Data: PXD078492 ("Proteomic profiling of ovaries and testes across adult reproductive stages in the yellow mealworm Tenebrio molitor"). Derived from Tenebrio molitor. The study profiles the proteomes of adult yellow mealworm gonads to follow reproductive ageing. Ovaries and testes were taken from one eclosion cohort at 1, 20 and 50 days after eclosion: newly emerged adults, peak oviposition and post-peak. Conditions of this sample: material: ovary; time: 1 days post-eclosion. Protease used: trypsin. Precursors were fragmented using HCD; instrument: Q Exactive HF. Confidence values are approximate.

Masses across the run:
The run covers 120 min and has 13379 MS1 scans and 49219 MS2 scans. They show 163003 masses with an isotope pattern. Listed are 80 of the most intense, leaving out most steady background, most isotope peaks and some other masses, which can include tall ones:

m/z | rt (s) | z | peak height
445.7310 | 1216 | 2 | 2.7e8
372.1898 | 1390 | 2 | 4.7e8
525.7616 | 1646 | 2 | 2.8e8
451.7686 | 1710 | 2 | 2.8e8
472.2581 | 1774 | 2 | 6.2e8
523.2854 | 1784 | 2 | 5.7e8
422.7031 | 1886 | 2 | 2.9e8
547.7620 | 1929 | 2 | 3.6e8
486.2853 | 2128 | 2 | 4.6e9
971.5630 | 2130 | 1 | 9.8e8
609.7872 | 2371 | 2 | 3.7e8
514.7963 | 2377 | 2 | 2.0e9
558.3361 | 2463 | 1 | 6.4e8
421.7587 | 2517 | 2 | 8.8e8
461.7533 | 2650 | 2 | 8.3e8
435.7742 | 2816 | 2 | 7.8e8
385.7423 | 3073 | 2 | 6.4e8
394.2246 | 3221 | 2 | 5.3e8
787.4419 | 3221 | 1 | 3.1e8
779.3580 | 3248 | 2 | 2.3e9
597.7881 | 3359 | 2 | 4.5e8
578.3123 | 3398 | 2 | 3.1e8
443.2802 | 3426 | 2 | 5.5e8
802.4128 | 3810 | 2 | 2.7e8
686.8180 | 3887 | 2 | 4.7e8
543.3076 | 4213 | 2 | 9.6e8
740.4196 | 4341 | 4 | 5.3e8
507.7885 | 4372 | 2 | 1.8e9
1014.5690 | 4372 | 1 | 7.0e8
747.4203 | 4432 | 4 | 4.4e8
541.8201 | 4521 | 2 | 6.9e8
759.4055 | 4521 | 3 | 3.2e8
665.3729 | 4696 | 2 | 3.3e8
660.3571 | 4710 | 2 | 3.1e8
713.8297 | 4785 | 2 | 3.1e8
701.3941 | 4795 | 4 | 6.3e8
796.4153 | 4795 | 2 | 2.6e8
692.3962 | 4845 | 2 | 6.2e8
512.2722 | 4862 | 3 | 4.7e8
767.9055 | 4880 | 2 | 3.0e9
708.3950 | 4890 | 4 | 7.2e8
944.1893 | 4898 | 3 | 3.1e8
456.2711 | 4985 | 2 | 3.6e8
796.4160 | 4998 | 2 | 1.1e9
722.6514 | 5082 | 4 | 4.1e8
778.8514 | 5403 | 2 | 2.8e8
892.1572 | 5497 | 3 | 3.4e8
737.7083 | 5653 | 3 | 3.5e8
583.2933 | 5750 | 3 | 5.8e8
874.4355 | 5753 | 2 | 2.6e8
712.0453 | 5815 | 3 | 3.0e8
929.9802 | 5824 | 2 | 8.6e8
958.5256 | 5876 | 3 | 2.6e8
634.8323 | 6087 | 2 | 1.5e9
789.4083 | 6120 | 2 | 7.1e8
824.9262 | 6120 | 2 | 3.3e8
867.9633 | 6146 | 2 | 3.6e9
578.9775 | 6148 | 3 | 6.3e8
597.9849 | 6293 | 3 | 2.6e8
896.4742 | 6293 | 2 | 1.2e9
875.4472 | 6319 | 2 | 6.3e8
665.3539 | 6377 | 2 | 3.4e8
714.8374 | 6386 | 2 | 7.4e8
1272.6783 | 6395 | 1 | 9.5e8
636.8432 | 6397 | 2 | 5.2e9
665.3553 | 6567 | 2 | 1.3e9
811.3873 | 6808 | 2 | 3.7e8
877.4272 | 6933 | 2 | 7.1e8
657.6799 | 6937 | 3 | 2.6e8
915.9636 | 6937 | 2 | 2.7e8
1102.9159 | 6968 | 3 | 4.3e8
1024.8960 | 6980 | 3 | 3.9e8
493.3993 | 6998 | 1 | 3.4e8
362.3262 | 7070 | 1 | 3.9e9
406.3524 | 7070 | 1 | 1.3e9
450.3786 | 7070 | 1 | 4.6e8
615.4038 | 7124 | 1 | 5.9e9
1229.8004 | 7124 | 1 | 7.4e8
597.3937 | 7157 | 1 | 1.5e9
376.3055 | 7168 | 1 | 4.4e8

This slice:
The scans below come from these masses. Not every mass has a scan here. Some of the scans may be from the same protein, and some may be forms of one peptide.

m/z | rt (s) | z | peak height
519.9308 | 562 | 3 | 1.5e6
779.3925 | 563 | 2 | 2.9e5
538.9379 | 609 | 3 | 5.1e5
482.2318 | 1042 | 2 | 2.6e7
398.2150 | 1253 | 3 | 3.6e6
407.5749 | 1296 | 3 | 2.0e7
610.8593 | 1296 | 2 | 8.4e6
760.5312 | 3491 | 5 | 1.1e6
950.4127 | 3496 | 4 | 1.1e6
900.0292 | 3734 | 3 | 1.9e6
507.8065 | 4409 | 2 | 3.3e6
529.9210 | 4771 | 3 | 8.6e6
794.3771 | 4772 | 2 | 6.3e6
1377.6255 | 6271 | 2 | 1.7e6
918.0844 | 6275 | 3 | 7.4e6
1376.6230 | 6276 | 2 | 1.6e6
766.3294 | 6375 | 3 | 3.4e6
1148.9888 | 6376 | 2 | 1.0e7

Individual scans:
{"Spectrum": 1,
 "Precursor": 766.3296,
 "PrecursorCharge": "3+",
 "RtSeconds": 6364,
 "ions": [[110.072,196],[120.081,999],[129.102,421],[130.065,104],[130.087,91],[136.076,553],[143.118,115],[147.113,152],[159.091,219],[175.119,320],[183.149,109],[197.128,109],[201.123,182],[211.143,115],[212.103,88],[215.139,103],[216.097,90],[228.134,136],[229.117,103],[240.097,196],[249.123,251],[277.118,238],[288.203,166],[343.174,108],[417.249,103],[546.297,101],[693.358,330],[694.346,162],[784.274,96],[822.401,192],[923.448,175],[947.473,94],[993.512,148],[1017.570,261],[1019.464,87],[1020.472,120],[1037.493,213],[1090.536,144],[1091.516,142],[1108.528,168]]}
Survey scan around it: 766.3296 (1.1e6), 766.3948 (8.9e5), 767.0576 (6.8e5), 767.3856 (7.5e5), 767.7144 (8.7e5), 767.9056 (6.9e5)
Peak assignments:
120.081 F immonium
136.076 Y immonium
693.358 y5
175.119 y1
249.123 a2
277.118 b2
1037.493 y8
822.401 y6
923.448 y7
1108.528 y9
288.203 y2
1020.472 y8-NH3
417.249 y3
784.274 b6
216.097 internal NT
Match: FENDYDFEQANTEFEELR picked at isotope +1
Estimated probability: 99%
Protein: Lsm14-like N-terminal domain-containing protein (GEV33_009225, A0A8J6HG69)

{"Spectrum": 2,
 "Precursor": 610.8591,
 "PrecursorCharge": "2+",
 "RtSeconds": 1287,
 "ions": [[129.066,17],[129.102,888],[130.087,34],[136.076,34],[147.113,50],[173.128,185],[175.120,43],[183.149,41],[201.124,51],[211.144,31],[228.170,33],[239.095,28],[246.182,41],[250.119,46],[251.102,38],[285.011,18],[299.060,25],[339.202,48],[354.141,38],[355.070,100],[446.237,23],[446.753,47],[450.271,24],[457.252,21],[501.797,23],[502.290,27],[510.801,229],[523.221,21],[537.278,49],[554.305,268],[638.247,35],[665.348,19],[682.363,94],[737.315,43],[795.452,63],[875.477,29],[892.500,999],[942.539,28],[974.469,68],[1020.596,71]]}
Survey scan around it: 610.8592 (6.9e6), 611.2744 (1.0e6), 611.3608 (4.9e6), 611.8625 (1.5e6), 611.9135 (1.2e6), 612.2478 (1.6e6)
Peak assignments:
892.500 y8
554.305 y5
510.801 y9++
173.128 a2
682.363 y6
1020.596 y9
795.452 y7
201.124 b2
537.278 y5-NH3
339.202 internal PIQ
446.753 y8++
175.120 y1
183.149 internal PI-CO
228.170 internal VK
211.144 internal PI
875.477 y8-NH3
502.290 y9-NH3++
457.252 y4
Match: TVKPIQPPGQR
Estimated probability: 99%
Protein: Lsm14-like N-terminal domain-containing protein (GEV33_009225, A0A8J6HG69)

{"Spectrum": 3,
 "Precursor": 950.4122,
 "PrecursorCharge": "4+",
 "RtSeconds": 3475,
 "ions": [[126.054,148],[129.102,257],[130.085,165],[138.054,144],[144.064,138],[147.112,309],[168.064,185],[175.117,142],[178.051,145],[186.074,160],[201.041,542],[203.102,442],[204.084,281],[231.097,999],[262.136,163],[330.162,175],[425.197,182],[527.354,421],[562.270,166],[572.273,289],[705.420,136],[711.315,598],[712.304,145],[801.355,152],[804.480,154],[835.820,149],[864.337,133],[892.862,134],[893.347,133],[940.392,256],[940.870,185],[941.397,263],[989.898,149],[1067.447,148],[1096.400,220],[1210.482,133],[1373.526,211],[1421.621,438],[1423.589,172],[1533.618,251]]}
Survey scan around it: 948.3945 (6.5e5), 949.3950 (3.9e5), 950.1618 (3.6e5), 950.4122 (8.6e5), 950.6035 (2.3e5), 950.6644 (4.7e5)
Peak assignments:
231.097 b2
711.315 y11++
203.102 a2
1421.621 y11
147.112 y1
572.273 y4
129.102 y1-H2O
1533.618 y12-NH3
425.197 y3
330.162 b3
130.085 y1-NH3
262.136 y2
712.304 b7-NH3
Match: TEVNGDIDKKDDSGNETGAGENEPEEEHEVFYDK picked at isotope +2
Estimated probability: 45%
Other possibilities: TEVN(+0.98)GDIDKKDDSGNETGAGENEPEEEHEVFYDK picked at isotope +1 (confidence 10%); something unlisted (confidence 45%)
Deamidation and a 13C precursor both add about 1 Da.
Protein: Lsm14-like N-terminal domain-containing protein (GEV33_009225, A0A8J6HG69), if the peptide is right

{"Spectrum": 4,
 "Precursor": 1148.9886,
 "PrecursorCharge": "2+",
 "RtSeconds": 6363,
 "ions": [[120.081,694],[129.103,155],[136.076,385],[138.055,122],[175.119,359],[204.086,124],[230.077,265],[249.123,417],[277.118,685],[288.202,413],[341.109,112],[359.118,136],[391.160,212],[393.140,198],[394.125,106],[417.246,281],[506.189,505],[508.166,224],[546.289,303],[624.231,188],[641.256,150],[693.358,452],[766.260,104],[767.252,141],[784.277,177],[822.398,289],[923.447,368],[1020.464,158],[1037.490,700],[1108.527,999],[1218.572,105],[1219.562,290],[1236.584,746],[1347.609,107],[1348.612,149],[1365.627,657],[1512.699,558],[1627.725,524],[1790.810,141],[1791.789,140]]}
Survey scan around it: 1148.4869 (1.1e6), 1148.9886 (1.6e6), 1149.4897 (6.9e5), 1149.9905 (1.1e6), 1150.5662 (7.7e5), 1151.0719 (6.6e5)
Peak assignments:
1108.527 y9
1236.584 y10
1037.490 y8
120.081 F immonium
277.118 b2
1365.627 y11
1512.699 y12
1627.725 y13
506.189 b4
693.358 y5
249.123 a2
288.202 y2
136.076 Y immonium
923.447 y7
175.119 y1
546.289 y4
1219.562 y10-NH3
822.398 y6
417.246 y3
230.077 internal ND
508.166 internal NDYD
391.160 b3
393.140 internal NDY
784.277 b6
1020.464 y8-NH3
1348.612 y11-NH3
767.252 b6-NH3
359.118 internal END
341.109 internal END-H2O
1347.609 y11-H2O
394.125 internal DYD
1218.572 y10-H2O
766.260 b6-H2O
Match: FENDYDFEQANTEFEELR picked at isotope +1
Estimated probability: 99%
Protein: Lsm14-like N-terminal domain-containing protein (GEV33_009225, A0A8J6HG69)

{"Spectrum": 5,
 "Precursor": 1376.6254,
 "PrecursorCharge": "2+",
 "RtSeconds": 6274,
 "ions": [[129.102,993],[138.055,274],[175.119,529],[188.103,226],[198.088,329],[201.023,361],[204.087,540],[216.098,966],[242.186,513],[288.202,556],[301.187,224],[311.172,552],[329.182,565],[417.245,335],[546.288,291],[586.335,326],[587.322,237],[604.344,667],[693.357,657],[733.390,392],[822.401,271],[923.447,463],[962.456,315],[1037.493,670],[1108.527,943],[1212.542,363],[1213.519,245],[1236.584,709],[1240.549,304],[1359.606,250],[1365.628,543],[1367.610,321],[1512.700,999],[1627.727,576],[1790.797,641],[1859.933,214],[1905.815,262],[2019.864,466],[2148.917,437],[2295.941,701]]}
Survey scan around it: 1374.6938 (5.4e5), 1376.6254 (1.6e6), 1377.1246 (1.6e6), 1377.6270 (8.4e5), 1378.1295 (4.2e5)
Peak assignments:
1512.700 y12
216.098 b2
1108.527 y9
1236.584 y10
1037.493 y8
604.344 b5
693.357 y5
1790.797 y14
1627.727 y13
329.182 b3
288.202 y2
311.172 b3-H2O
1365.628 y11
175.119 y1
242.186 internal LK
2019.864 y16
923.447 y7
2148.917 y17
733.390 b6
1212.542 y19++
417.245 y3
198.088 b2-H2O
586.335 b5-H2O
1367.610 p-H2O++
962.456 b8
1240.549 b10
546.288 y4
822.401 y6
1905.815 y15
587.322 b5-NH3
188.103 a2
301.187 a3
Match: NTLKFENDYDFEQANTEFEELR
Estimated probability: 99%
Protein: Lsm14-like N-terminal domain-containing protein (GEV33_009225, A0A8J6HG69)

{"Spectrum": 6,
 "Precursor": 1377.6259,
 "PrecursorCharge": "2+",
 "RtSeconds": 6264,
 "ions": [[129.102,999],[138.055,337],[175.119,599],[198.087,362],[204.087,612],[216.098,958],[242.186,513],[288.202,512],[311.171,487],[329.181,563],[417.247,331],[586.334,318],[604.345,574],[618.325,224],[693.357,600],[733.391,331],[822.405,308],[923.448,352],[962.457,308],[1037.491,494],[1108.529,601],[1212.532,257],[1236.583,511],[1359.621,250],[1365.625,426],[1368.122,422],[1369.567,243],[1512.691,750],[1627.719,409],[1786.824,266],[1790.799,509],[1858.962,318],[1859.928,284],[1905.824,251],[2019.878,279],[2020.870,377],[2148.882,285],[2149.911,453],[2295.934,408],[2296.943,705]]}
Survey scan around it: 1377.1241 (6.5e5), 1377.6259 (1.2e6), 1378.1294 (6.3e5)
Peak assignments:
216.098 b2
1512.691 y12
1108.529 y9
693.357 y5
175.119 y1
604.345 b5
329.181 b3
242.186 internal LK
288.202 y2
1236.583 y10
1790.799 y14
1037.491 y8
311.171 b3-H2O
1365.625 y11
1368.122 p-NH3++
1627.719 y13
2020.870 y16 13C
198.087 b2-H2O
923.448 y7
417.247 y3
733.391 b6
586.334 b5-H2O
962.457 b8
822.405 y6
2148.882 y17
2019.878 y16
1212.532 y19++
1905.824 y15
Match: NTLKFENDYDFEQANTEFEELR picked at isotope +2
Estimated probability: 99%
Protein: Lsm14-like N-terminal domain-containing protein (GEV33_009225, A0A8J6HG69)

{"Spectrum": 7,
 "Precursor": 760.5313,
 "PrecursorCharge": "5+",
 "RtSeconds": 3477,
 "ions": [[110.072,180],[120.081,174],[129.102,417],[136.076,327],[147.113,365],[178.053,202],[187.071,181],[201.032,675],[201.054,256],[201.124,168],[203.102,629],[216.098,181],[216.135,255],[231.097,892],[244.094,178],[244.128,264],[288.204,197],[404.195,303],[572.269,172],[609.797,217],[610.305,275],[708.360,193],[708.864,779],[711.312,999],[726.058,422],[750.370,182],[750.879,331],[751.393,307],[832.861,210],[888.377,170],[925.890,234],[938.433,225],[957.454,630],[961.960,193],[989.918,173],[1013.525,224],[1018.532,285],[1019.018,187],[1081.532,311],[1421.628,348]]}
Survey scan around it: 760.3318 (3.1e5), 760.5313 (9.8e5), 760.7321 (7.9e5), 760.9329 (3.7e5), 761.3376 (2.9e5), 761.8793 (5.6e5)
Peak assignments:
711.312 y11++
231.097 b2
203.102 a2
129.102 y1-H2O
147.113 y1
1421.628 y11
136.076 Y immonium
244.128 y2-H2O
925.890 y15++
832.861 y13++
110.072 H immonium
120.081 F immonium
989.918 y17++
572.269 y4
888.377 y14-H2O++
Match: TEVNGDIDKKDDSGNETGAGENEPEEEHEVFYDK picked at isotope +2
Estimated probability: 50%
Other possibilities: TEVN(+0.98)GDIDKKDDSGNETGAGENEPEEEHEVFYDK picked at isotope +1 (confidence 5%); something unlisted (confidence 45%)
Deamidation and a 13C precursor both add about 1 Da.
Protein: Lsm14-like N-terminal domain-containing protein (GEV33_009225, A0A8J6HG69), if the peptide is right

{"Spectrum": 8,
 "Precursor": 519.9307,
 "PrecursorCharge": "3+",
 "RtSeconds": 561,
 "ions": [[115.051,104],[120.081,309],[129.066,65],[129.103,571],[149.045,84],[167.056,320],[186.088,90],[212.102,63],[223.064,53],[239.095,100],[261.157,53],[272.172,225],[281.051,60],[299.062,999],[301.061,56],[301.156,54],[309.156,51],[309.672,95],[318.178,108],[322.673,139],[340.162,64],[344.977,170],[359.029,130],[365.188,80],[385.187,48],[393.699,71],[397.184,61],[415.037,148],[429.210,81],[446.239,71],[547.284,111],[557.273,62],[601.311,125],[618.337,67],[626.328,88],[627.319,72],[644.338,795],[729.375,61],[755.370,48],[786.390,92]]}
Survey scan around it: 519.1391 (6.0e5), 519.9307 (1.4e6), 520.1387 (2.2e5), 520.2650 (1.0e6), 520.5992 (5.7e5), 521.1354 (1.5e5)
Peak assignments:
644.338 y6
129.103 y1-H2O
120.081 F immonium
322.673 y6++
601.311 b6
547.284 y5
318.178 y3
115.051 b2
786.390 b8
186.088 internal QG
626.328 y6-H2O
429.210 y4-NH3
365.188 b7++
446.239 y4
393.699 b8++
340.162 internal PNQ
212.102 internal PN
729.375 b7
397.184 internal PNQG
301.156 b6++
261.157 y2
755.370 y7-NH3
385.187 b8-NH3++
Match: GGFKPNQGQPTQGNK
Estimated probability: 99%
Protein: Lsm14-like N-terminal domain-containing protein (GEV33_009225, A0A8J6HG69)

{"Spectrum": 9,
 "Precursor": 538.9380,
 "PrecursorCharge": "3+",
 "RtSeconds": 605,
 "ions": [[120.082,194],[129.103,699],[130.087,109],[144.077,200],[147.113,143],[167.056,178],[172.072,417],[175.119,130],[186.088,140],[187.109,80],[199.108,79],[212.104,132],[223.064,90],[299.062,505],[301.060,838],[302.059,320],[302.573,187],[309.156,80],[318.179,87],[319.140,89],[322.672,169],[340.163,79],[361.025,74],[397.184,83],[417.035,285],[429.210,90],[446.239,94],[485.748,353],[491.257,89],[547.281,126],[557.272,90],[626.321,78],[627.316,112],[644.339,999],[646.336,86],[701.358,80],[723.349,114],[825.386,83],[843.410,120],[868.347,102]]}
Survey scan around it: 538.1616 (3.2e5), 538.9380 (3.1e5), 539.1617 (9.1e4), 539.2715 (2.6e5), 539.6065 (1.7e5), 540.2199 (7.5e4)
Relative to scan 8, the neutral mass is about 57.02 Da heavier. The peaks in common include that scan's y3, y4, y5, y6 and y6++. Shifted by that mass: scan 8's b2 to 172.072, b8 to 843.410.
Peak assignments:
644.339 y6
129.103 y1-H2O
172.072 b2
144.077 a2
120.082 F immonium
322.672 y6++
147.113 y1
547.281 y5
843.410 b8
627.316 y6-NH3
130.087 y1-NH3
446.239 y4
429.210 y4-NH3
319.140 b3
318.179 y3
397.184 internal PNQG
340.163 internal PNQ
626.321 y6-H2O
Match: (+57.02)-GGFKPNQGQPTQGNK
Estimated probability: 75%
Other possibilities: something unlisted (confidence 25%)
Protein: Lsm14-like N-terminal domain-containing protein (GEV33_009225, A0A8J6HG69), if the peptide is right

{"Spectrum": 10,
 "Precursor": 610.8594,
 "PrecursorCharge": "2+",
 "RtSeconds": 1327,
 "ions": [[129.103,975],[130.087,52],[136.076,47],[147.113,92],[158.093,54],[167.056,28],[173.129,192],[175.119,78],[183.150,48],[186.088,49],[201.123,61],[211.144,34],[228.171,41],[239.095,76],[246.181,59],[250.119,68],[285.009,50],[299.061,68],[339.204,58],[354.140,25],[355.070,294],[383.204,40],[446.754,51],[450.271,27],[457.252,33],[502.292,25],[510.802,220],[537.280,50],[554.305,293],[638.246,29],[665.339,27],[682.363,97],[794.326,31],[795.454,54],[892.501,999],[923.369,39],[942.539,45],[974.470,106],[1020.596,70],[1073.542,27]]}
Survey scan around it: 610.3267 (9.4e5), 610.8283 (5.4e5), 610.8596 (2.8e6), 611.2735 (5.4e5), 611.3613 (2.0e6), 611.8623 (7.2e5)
Same precursor as scan 2. The peaks in common include that scan's y4, y5, y6, y7, y8, y8++, y9 and y9++.
Peak assignments:
892.501 y8
554.305 y5
510.802 y9++
173.129 a2
682.363 y6
175.119 y1
1020.596 y9
201.123 b2
339.204 internal PIQ
795.454 y7
158.093 y1-NH3
446.754 y8++
537.280 y5-NH3
186.088 internal GQ
183.150 internal PI-CO
228.171 internal VK
211.144 internal PI
457.252 y4
665.339 y6-NH3
502.292 y9-NH3++
Match: TVKPIQPPGQR
Estimated probability: 99%
Protein: Lsm14-like N-terminal domain-containing protein (GEV33_009225, A0A8J6HG69)

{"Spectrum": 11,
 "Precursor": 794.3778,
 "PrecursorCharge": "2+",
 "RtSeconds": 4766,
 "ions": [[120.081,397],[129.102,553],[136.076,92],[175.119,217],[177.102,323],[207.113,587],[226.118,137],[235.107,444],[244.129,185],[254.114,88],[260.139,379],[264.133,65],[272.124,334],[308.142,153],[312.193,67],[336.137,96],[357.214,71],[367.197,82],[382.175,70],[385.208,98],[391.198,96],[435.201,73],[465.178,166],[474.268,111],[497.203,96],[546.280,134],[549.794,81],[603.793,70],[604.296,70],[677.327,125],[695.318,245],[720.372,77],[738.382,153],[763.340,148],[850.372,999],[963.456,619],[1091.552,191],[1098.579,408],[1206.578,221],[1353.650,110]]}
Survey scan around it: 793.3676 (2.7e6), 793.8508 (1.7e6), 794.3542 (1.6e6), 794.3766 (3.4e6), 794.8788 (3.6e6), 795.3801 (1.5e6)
Peak assignments:
850.372 y7
963.456 y8
207.113 a2
235.107 b2
120.081 F immonium
1206.578 y10
175.119 y1
1091.552 y9
244.129 internal DK
738.382 b6
763.340 y6
546.280 y9++
677.327 y11++
474.268 y4
1353.650 y11
391.198 internal FDK
497.203 b4
720.372 b6-H2O
357.214 internal DKI
604.296 y10++ 13C
603.793 y10++
382.175 b3
Match: SFFDKISC(+57.02)EAVER
Estimated probability: 99%
Protein: Lsm14-like N-terminal domain-containing protein (GEV33_009225, A0A8J6HG69)

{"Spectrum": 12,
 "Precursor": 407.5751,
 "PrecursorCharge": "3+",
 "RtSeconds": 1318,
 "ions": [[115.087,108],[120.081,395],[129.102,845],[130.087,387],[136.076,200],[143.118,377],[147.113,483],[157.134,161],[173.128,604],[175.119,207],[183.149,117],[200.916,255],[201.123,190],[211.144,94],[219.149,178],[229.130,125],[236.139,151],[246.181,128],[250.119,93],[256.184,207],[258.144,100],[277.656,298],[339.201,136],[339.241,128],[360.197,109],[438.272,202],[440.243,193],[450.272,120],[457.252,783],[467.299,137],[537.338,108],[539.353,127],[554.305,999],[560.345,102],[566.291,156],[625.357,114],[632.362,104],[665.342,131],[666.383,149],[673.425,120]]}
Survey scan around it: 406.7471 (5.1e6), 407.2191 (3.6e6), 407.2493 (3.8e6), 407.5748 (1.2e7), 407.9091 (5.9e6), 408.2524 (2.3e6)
The same neutral mass as scan 2, in a different charge state. Shared peaks include scan 2's b2, y1, y4 and y5.
Peak assignments:
554.305 y5
457.252 y4
173.128 a2
277.656 y5++
175.119 y1
201.123 b2
467.299 internal KPIQ
339.201 internal PIQ
665.342 y6-NH3
339.241 internal KPI
539.353 b5
229.130 y4++
360.197 y3
Match: TVKPIQPPGQR
Estimated probability: 99%
Protein: Lsm14-like N-terminal domain-containing protein (GEV33_009225, A0A8J6HG69)

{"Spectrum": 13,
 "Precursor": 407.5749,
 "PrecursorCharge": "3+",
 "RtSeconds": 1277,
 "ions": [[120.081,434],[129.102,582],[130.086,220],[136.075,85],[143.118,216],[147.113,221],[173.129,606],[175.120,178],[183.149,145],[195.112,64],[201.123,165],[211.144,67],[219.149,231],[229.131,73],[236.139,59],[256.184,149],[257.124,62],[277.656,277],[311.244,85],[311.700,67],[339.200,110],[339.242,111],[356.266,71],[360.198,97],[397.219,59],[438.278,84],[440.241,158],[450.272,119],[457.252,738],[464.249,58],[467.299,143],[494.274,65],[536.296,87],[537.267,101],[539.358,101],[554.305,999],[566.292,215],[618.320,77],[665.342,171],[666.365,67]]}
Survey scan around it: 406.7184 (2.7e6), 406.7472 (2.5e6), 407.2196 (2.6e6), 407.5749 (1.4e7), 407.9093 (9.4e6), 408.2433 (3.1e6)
The same precursor as scan 12. The peaks in common include that scan's b2, b5, y1, y3, y4, y4++, y5 and y5++.
Peak assignments:
554.305 y5
457.252 y4
173.129 a2
277.656 y5++
175.120 y1
665.342 y6-NH3
201.123 b2
183.149 internal PI-CO
467.299 internal KPIQ
339.242 internal KPI
339.200 internal PIQ
539.358 b5
360.198 y3
229.131 y4++
211.144 internal PI
195.112 internal PP
Match: TVKPIQPPGQR
Estimated probability: 99%
Protein: Lsm14-like N-terminal domain-containing protein (GEV33_009225, A0A8J6HG69)

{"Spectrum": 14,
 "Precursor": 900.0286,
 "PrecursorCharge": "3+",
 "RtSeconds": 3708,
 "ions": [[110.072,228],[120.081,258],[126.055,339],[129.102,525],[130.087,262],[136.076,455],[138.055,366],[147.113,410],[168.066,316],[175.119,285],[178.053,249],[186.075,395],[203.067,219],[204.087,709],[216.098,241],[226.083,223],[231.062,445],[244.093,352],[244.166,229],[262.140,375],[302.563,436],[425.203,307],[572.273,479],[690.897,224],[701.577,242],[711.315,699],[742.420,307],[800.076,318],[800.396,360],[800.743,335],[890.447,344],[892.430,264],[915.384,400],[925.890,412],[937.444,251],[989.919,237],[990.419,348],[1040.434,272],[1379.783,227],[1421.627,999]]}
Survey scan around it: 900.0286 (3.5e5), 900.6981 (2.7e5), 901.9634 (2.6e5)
Peak assignments:
1421.627 y11
711.315 y11++
129.102 y1-H2O
572.273 y4
136.076 Y immonium
231.062 b2
925.890 y15++
147.113 y1
262.140 y2
244.093 internal NE
990.419 y17++ 13C
425.203 y3
1040.434 y18++
130.087 y1-NH3
120.081 F immonium
937.444 y7
216.098 internal NE-CO
989.919 y17++
110.072 H immonium
226.083 internal NE-H2O
203.067 a2
Match: DDSGNETGAGENEPEEEHEVFYDK picked at isotope +1
Estimated probability: 90%
Protein: Lsm14-like N-terminal domain-containing protein (GEV33_009225, A0A8J6HG69)

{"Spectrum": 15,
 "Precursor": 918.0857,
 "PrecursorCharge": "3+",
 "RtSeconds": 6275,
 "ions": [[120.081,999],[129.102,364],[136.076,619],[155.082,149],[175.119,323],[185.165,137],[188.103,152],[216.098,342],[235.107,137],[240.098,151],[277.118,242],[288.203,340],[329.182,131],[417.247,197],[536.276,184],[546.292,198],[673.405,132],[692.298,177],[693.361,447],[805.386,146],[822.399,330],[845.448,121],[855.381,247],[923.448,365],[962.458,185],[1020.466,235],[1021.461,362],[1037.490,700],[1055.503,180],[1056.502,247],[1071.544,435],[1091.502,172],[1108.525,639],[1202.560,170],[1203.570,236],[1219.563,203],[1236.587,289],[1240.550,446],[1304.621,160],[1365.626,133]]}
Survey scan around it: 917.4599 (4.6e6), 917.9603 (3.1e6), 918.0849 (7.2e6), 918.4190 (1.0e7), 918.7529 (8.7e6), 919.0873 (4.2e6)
Same neutral mass as scan 5, at another charge and at about the same time. Shared peaks include scan 5's y4, y5, y6, y7, y8, y9, y10 and y11.
Peak assignments:
120.081 F immonium
1037.490 y8
1108.525 y9
136.076 Y immonium
693.361 y5
1240.550 b10
923.448 y7
216.098 b2
288.203 y2
822.399 y6
175.119 y1
1236.587 y10
277.118 internal FE
1020.466 y8-NH3
1219.563 y10-NH3
546.292 y4
417.247 y3
962.458 b8
1091.502 y9-NH3
188.103 a2
1365.626 y11
329.182 b3
Match: NTLKFENDYDFEQANTEFEELR
Estimated probability: 99%
Protein: Lsm14-like N-terminal domain-containing protein (GEV33_009225, A0A8J6HG69)

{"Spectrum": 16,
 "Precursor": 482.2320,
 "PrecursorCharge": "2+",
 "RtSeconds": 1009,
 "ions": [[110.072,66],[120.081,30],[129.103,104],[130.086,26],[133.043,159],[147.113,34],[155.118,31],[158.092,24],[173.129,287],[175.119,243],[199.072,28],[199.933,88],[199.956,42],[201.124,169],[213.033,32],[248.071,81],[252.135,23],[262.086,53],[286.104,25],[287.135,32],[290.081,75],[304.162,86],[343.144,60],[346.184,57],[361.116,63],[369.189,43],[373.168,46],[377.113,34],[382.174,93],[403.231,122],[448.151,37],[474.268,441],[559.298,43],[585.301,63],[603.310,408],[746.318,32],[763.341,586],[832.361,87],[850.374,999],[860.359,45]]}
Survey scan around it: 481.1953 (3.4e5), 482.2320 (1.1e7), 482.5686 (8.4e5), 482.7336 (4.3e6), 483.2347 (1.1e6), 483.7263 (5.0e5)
Relative to scan 11, the neutral mass is about 624.29 Da lighter. The peaks in common include scan 11's y1, y4, y6 and y7.
Peak assignments:
850.374 y7
763.341 y6
474.268 y4
603.310 y5
173.129 a2
175.119 y1
201.124 b2
133.043 C(cam) immonium
403.231 y3
382.174 y6++
832.361 y7-H2O
304.162 y2
248.071 internal SC(+57.02)
290.081 internal C(+57.02)E
361.116 internal C(+57.02)EA
585.301 y5-H2O
343.144 b3-H2O
262.086 internal C(+57.02)E-CO
373.168 y6-H2O++
448.151 internal SC(+57.02)EA
377.113 internal SC(+57.02)E
287.135 y2-NH3
746.318 y6-NH3
158.092 y1-NH3
Match: ISC(+57.02)EAVER
Estimated probability: 99%
Protein: Lsm14-like N-terminal domain-containing protein (GEV33_009225, A0A8J6HG69)

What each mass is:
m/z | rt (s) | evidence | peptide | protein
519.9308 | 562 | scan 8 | GGFKPNQGQPTQGNK | Lsm14-like N-terminal domain-containing protein (A0A8J6HG69)
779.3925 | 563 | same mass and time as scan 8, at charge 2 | GGFKPNQGQPTQGNK | Lsm14-like N-terminal domain-containing protein (A0A8J6HG69)
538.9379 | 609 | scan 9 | (+57.02)-GGFKPNQGQPTQGNK (uncertain) | Lsm14-like N-terminal domain-containing protein (A0A8J6HG69), if the peptide is right
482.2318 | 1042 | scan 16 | ISC(+57.02)EAVER | Lsm14-like N-terminal domain-containing protein (A0A8J6HG69)
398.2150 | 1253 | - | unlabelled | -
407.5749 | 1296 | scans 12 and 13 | TVKPIQPPGQR | Lsm14-like N-terminal domain-containing protein (A0A8J6HG69)
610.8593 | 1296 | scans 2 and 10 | TVKPIQPPGQR | Lsm14-like N-terminal domain-containing protein (A0A8J6HG69)
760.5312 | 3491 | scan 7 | TEVNGDIDKKDDSGNETGAGENEPEEEHEVFYDK picked at isotope +2 (uncertain) | Lsm14-like N-terminal domain-containing protein (A0A8J6HG69), if the peptide is right
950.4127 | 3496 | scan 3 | TEVNGDIDKKDDSGNETGAGENEPEEEHEVFYDK picked at isotope +2 (only a guess) | Lsm14-like N-terminal domain-containing protein (A0A8J6HG69), if the peptide is right
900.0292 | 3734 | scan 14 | DDSGNETGAGENEPEEEHEVFYDK picked at isotope +1 | Lsm14-like N-terminal domain-containing protein (A0A8J6HG69)
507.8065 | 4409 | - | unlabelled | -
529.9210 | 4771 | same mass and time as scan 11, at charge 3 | SFFDKISC(+57.02)EAVER | Lsm14-like N-terminal domain-containing protein (A0A8J6HG69)
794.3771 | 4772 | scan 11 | SFFDKISC(+57.02)EAVER | Lsm14-like N-terminal domain-containing protein (A0A8J6HG69)
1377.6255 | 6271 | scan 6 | NTLKFENDYDFEQANTEFEELR picked at isotope +2 | Lsm14-like N-terminal domain-containing protein (A0A8J6HG69)
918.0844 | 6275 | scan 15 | NTLKFENDYDFEQANTEFEELR | Lsm14-like N-terminal domain-containing protein (A0A8J6HG69)
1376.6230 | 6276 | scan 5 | NTLKFENDYDFEQANTEFEELR | Lsm14-like N-terminal domain-containing protein (A0A8J6HG69)
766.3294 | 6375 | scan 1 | FENDYDFEQANTEFEELR picked at isotope +1 | Lsm14-like N-terminal domain-containing protein (A0A8J6HG69)
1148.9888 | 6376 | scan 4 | FENDYDFEQANTEFEELR picked at isotope +1 | Lsm14-like N-terminal domain-containing protein (A0A8J6HG69)

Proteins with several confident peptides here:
- Scans 1, 2, 4, 5, 6, 8, 10, 11, 12, 13, 14, 15 and 16: 7 peptides of Lsm14-like N-terminal domain-containing protein (GEV33_009225, A0A8J6HG69). These scans cover residues 601-611, 680-694, 697-718, 742-765 and 768-780 of its 881 residues. Scans 3, 7 and 9 may belong here too.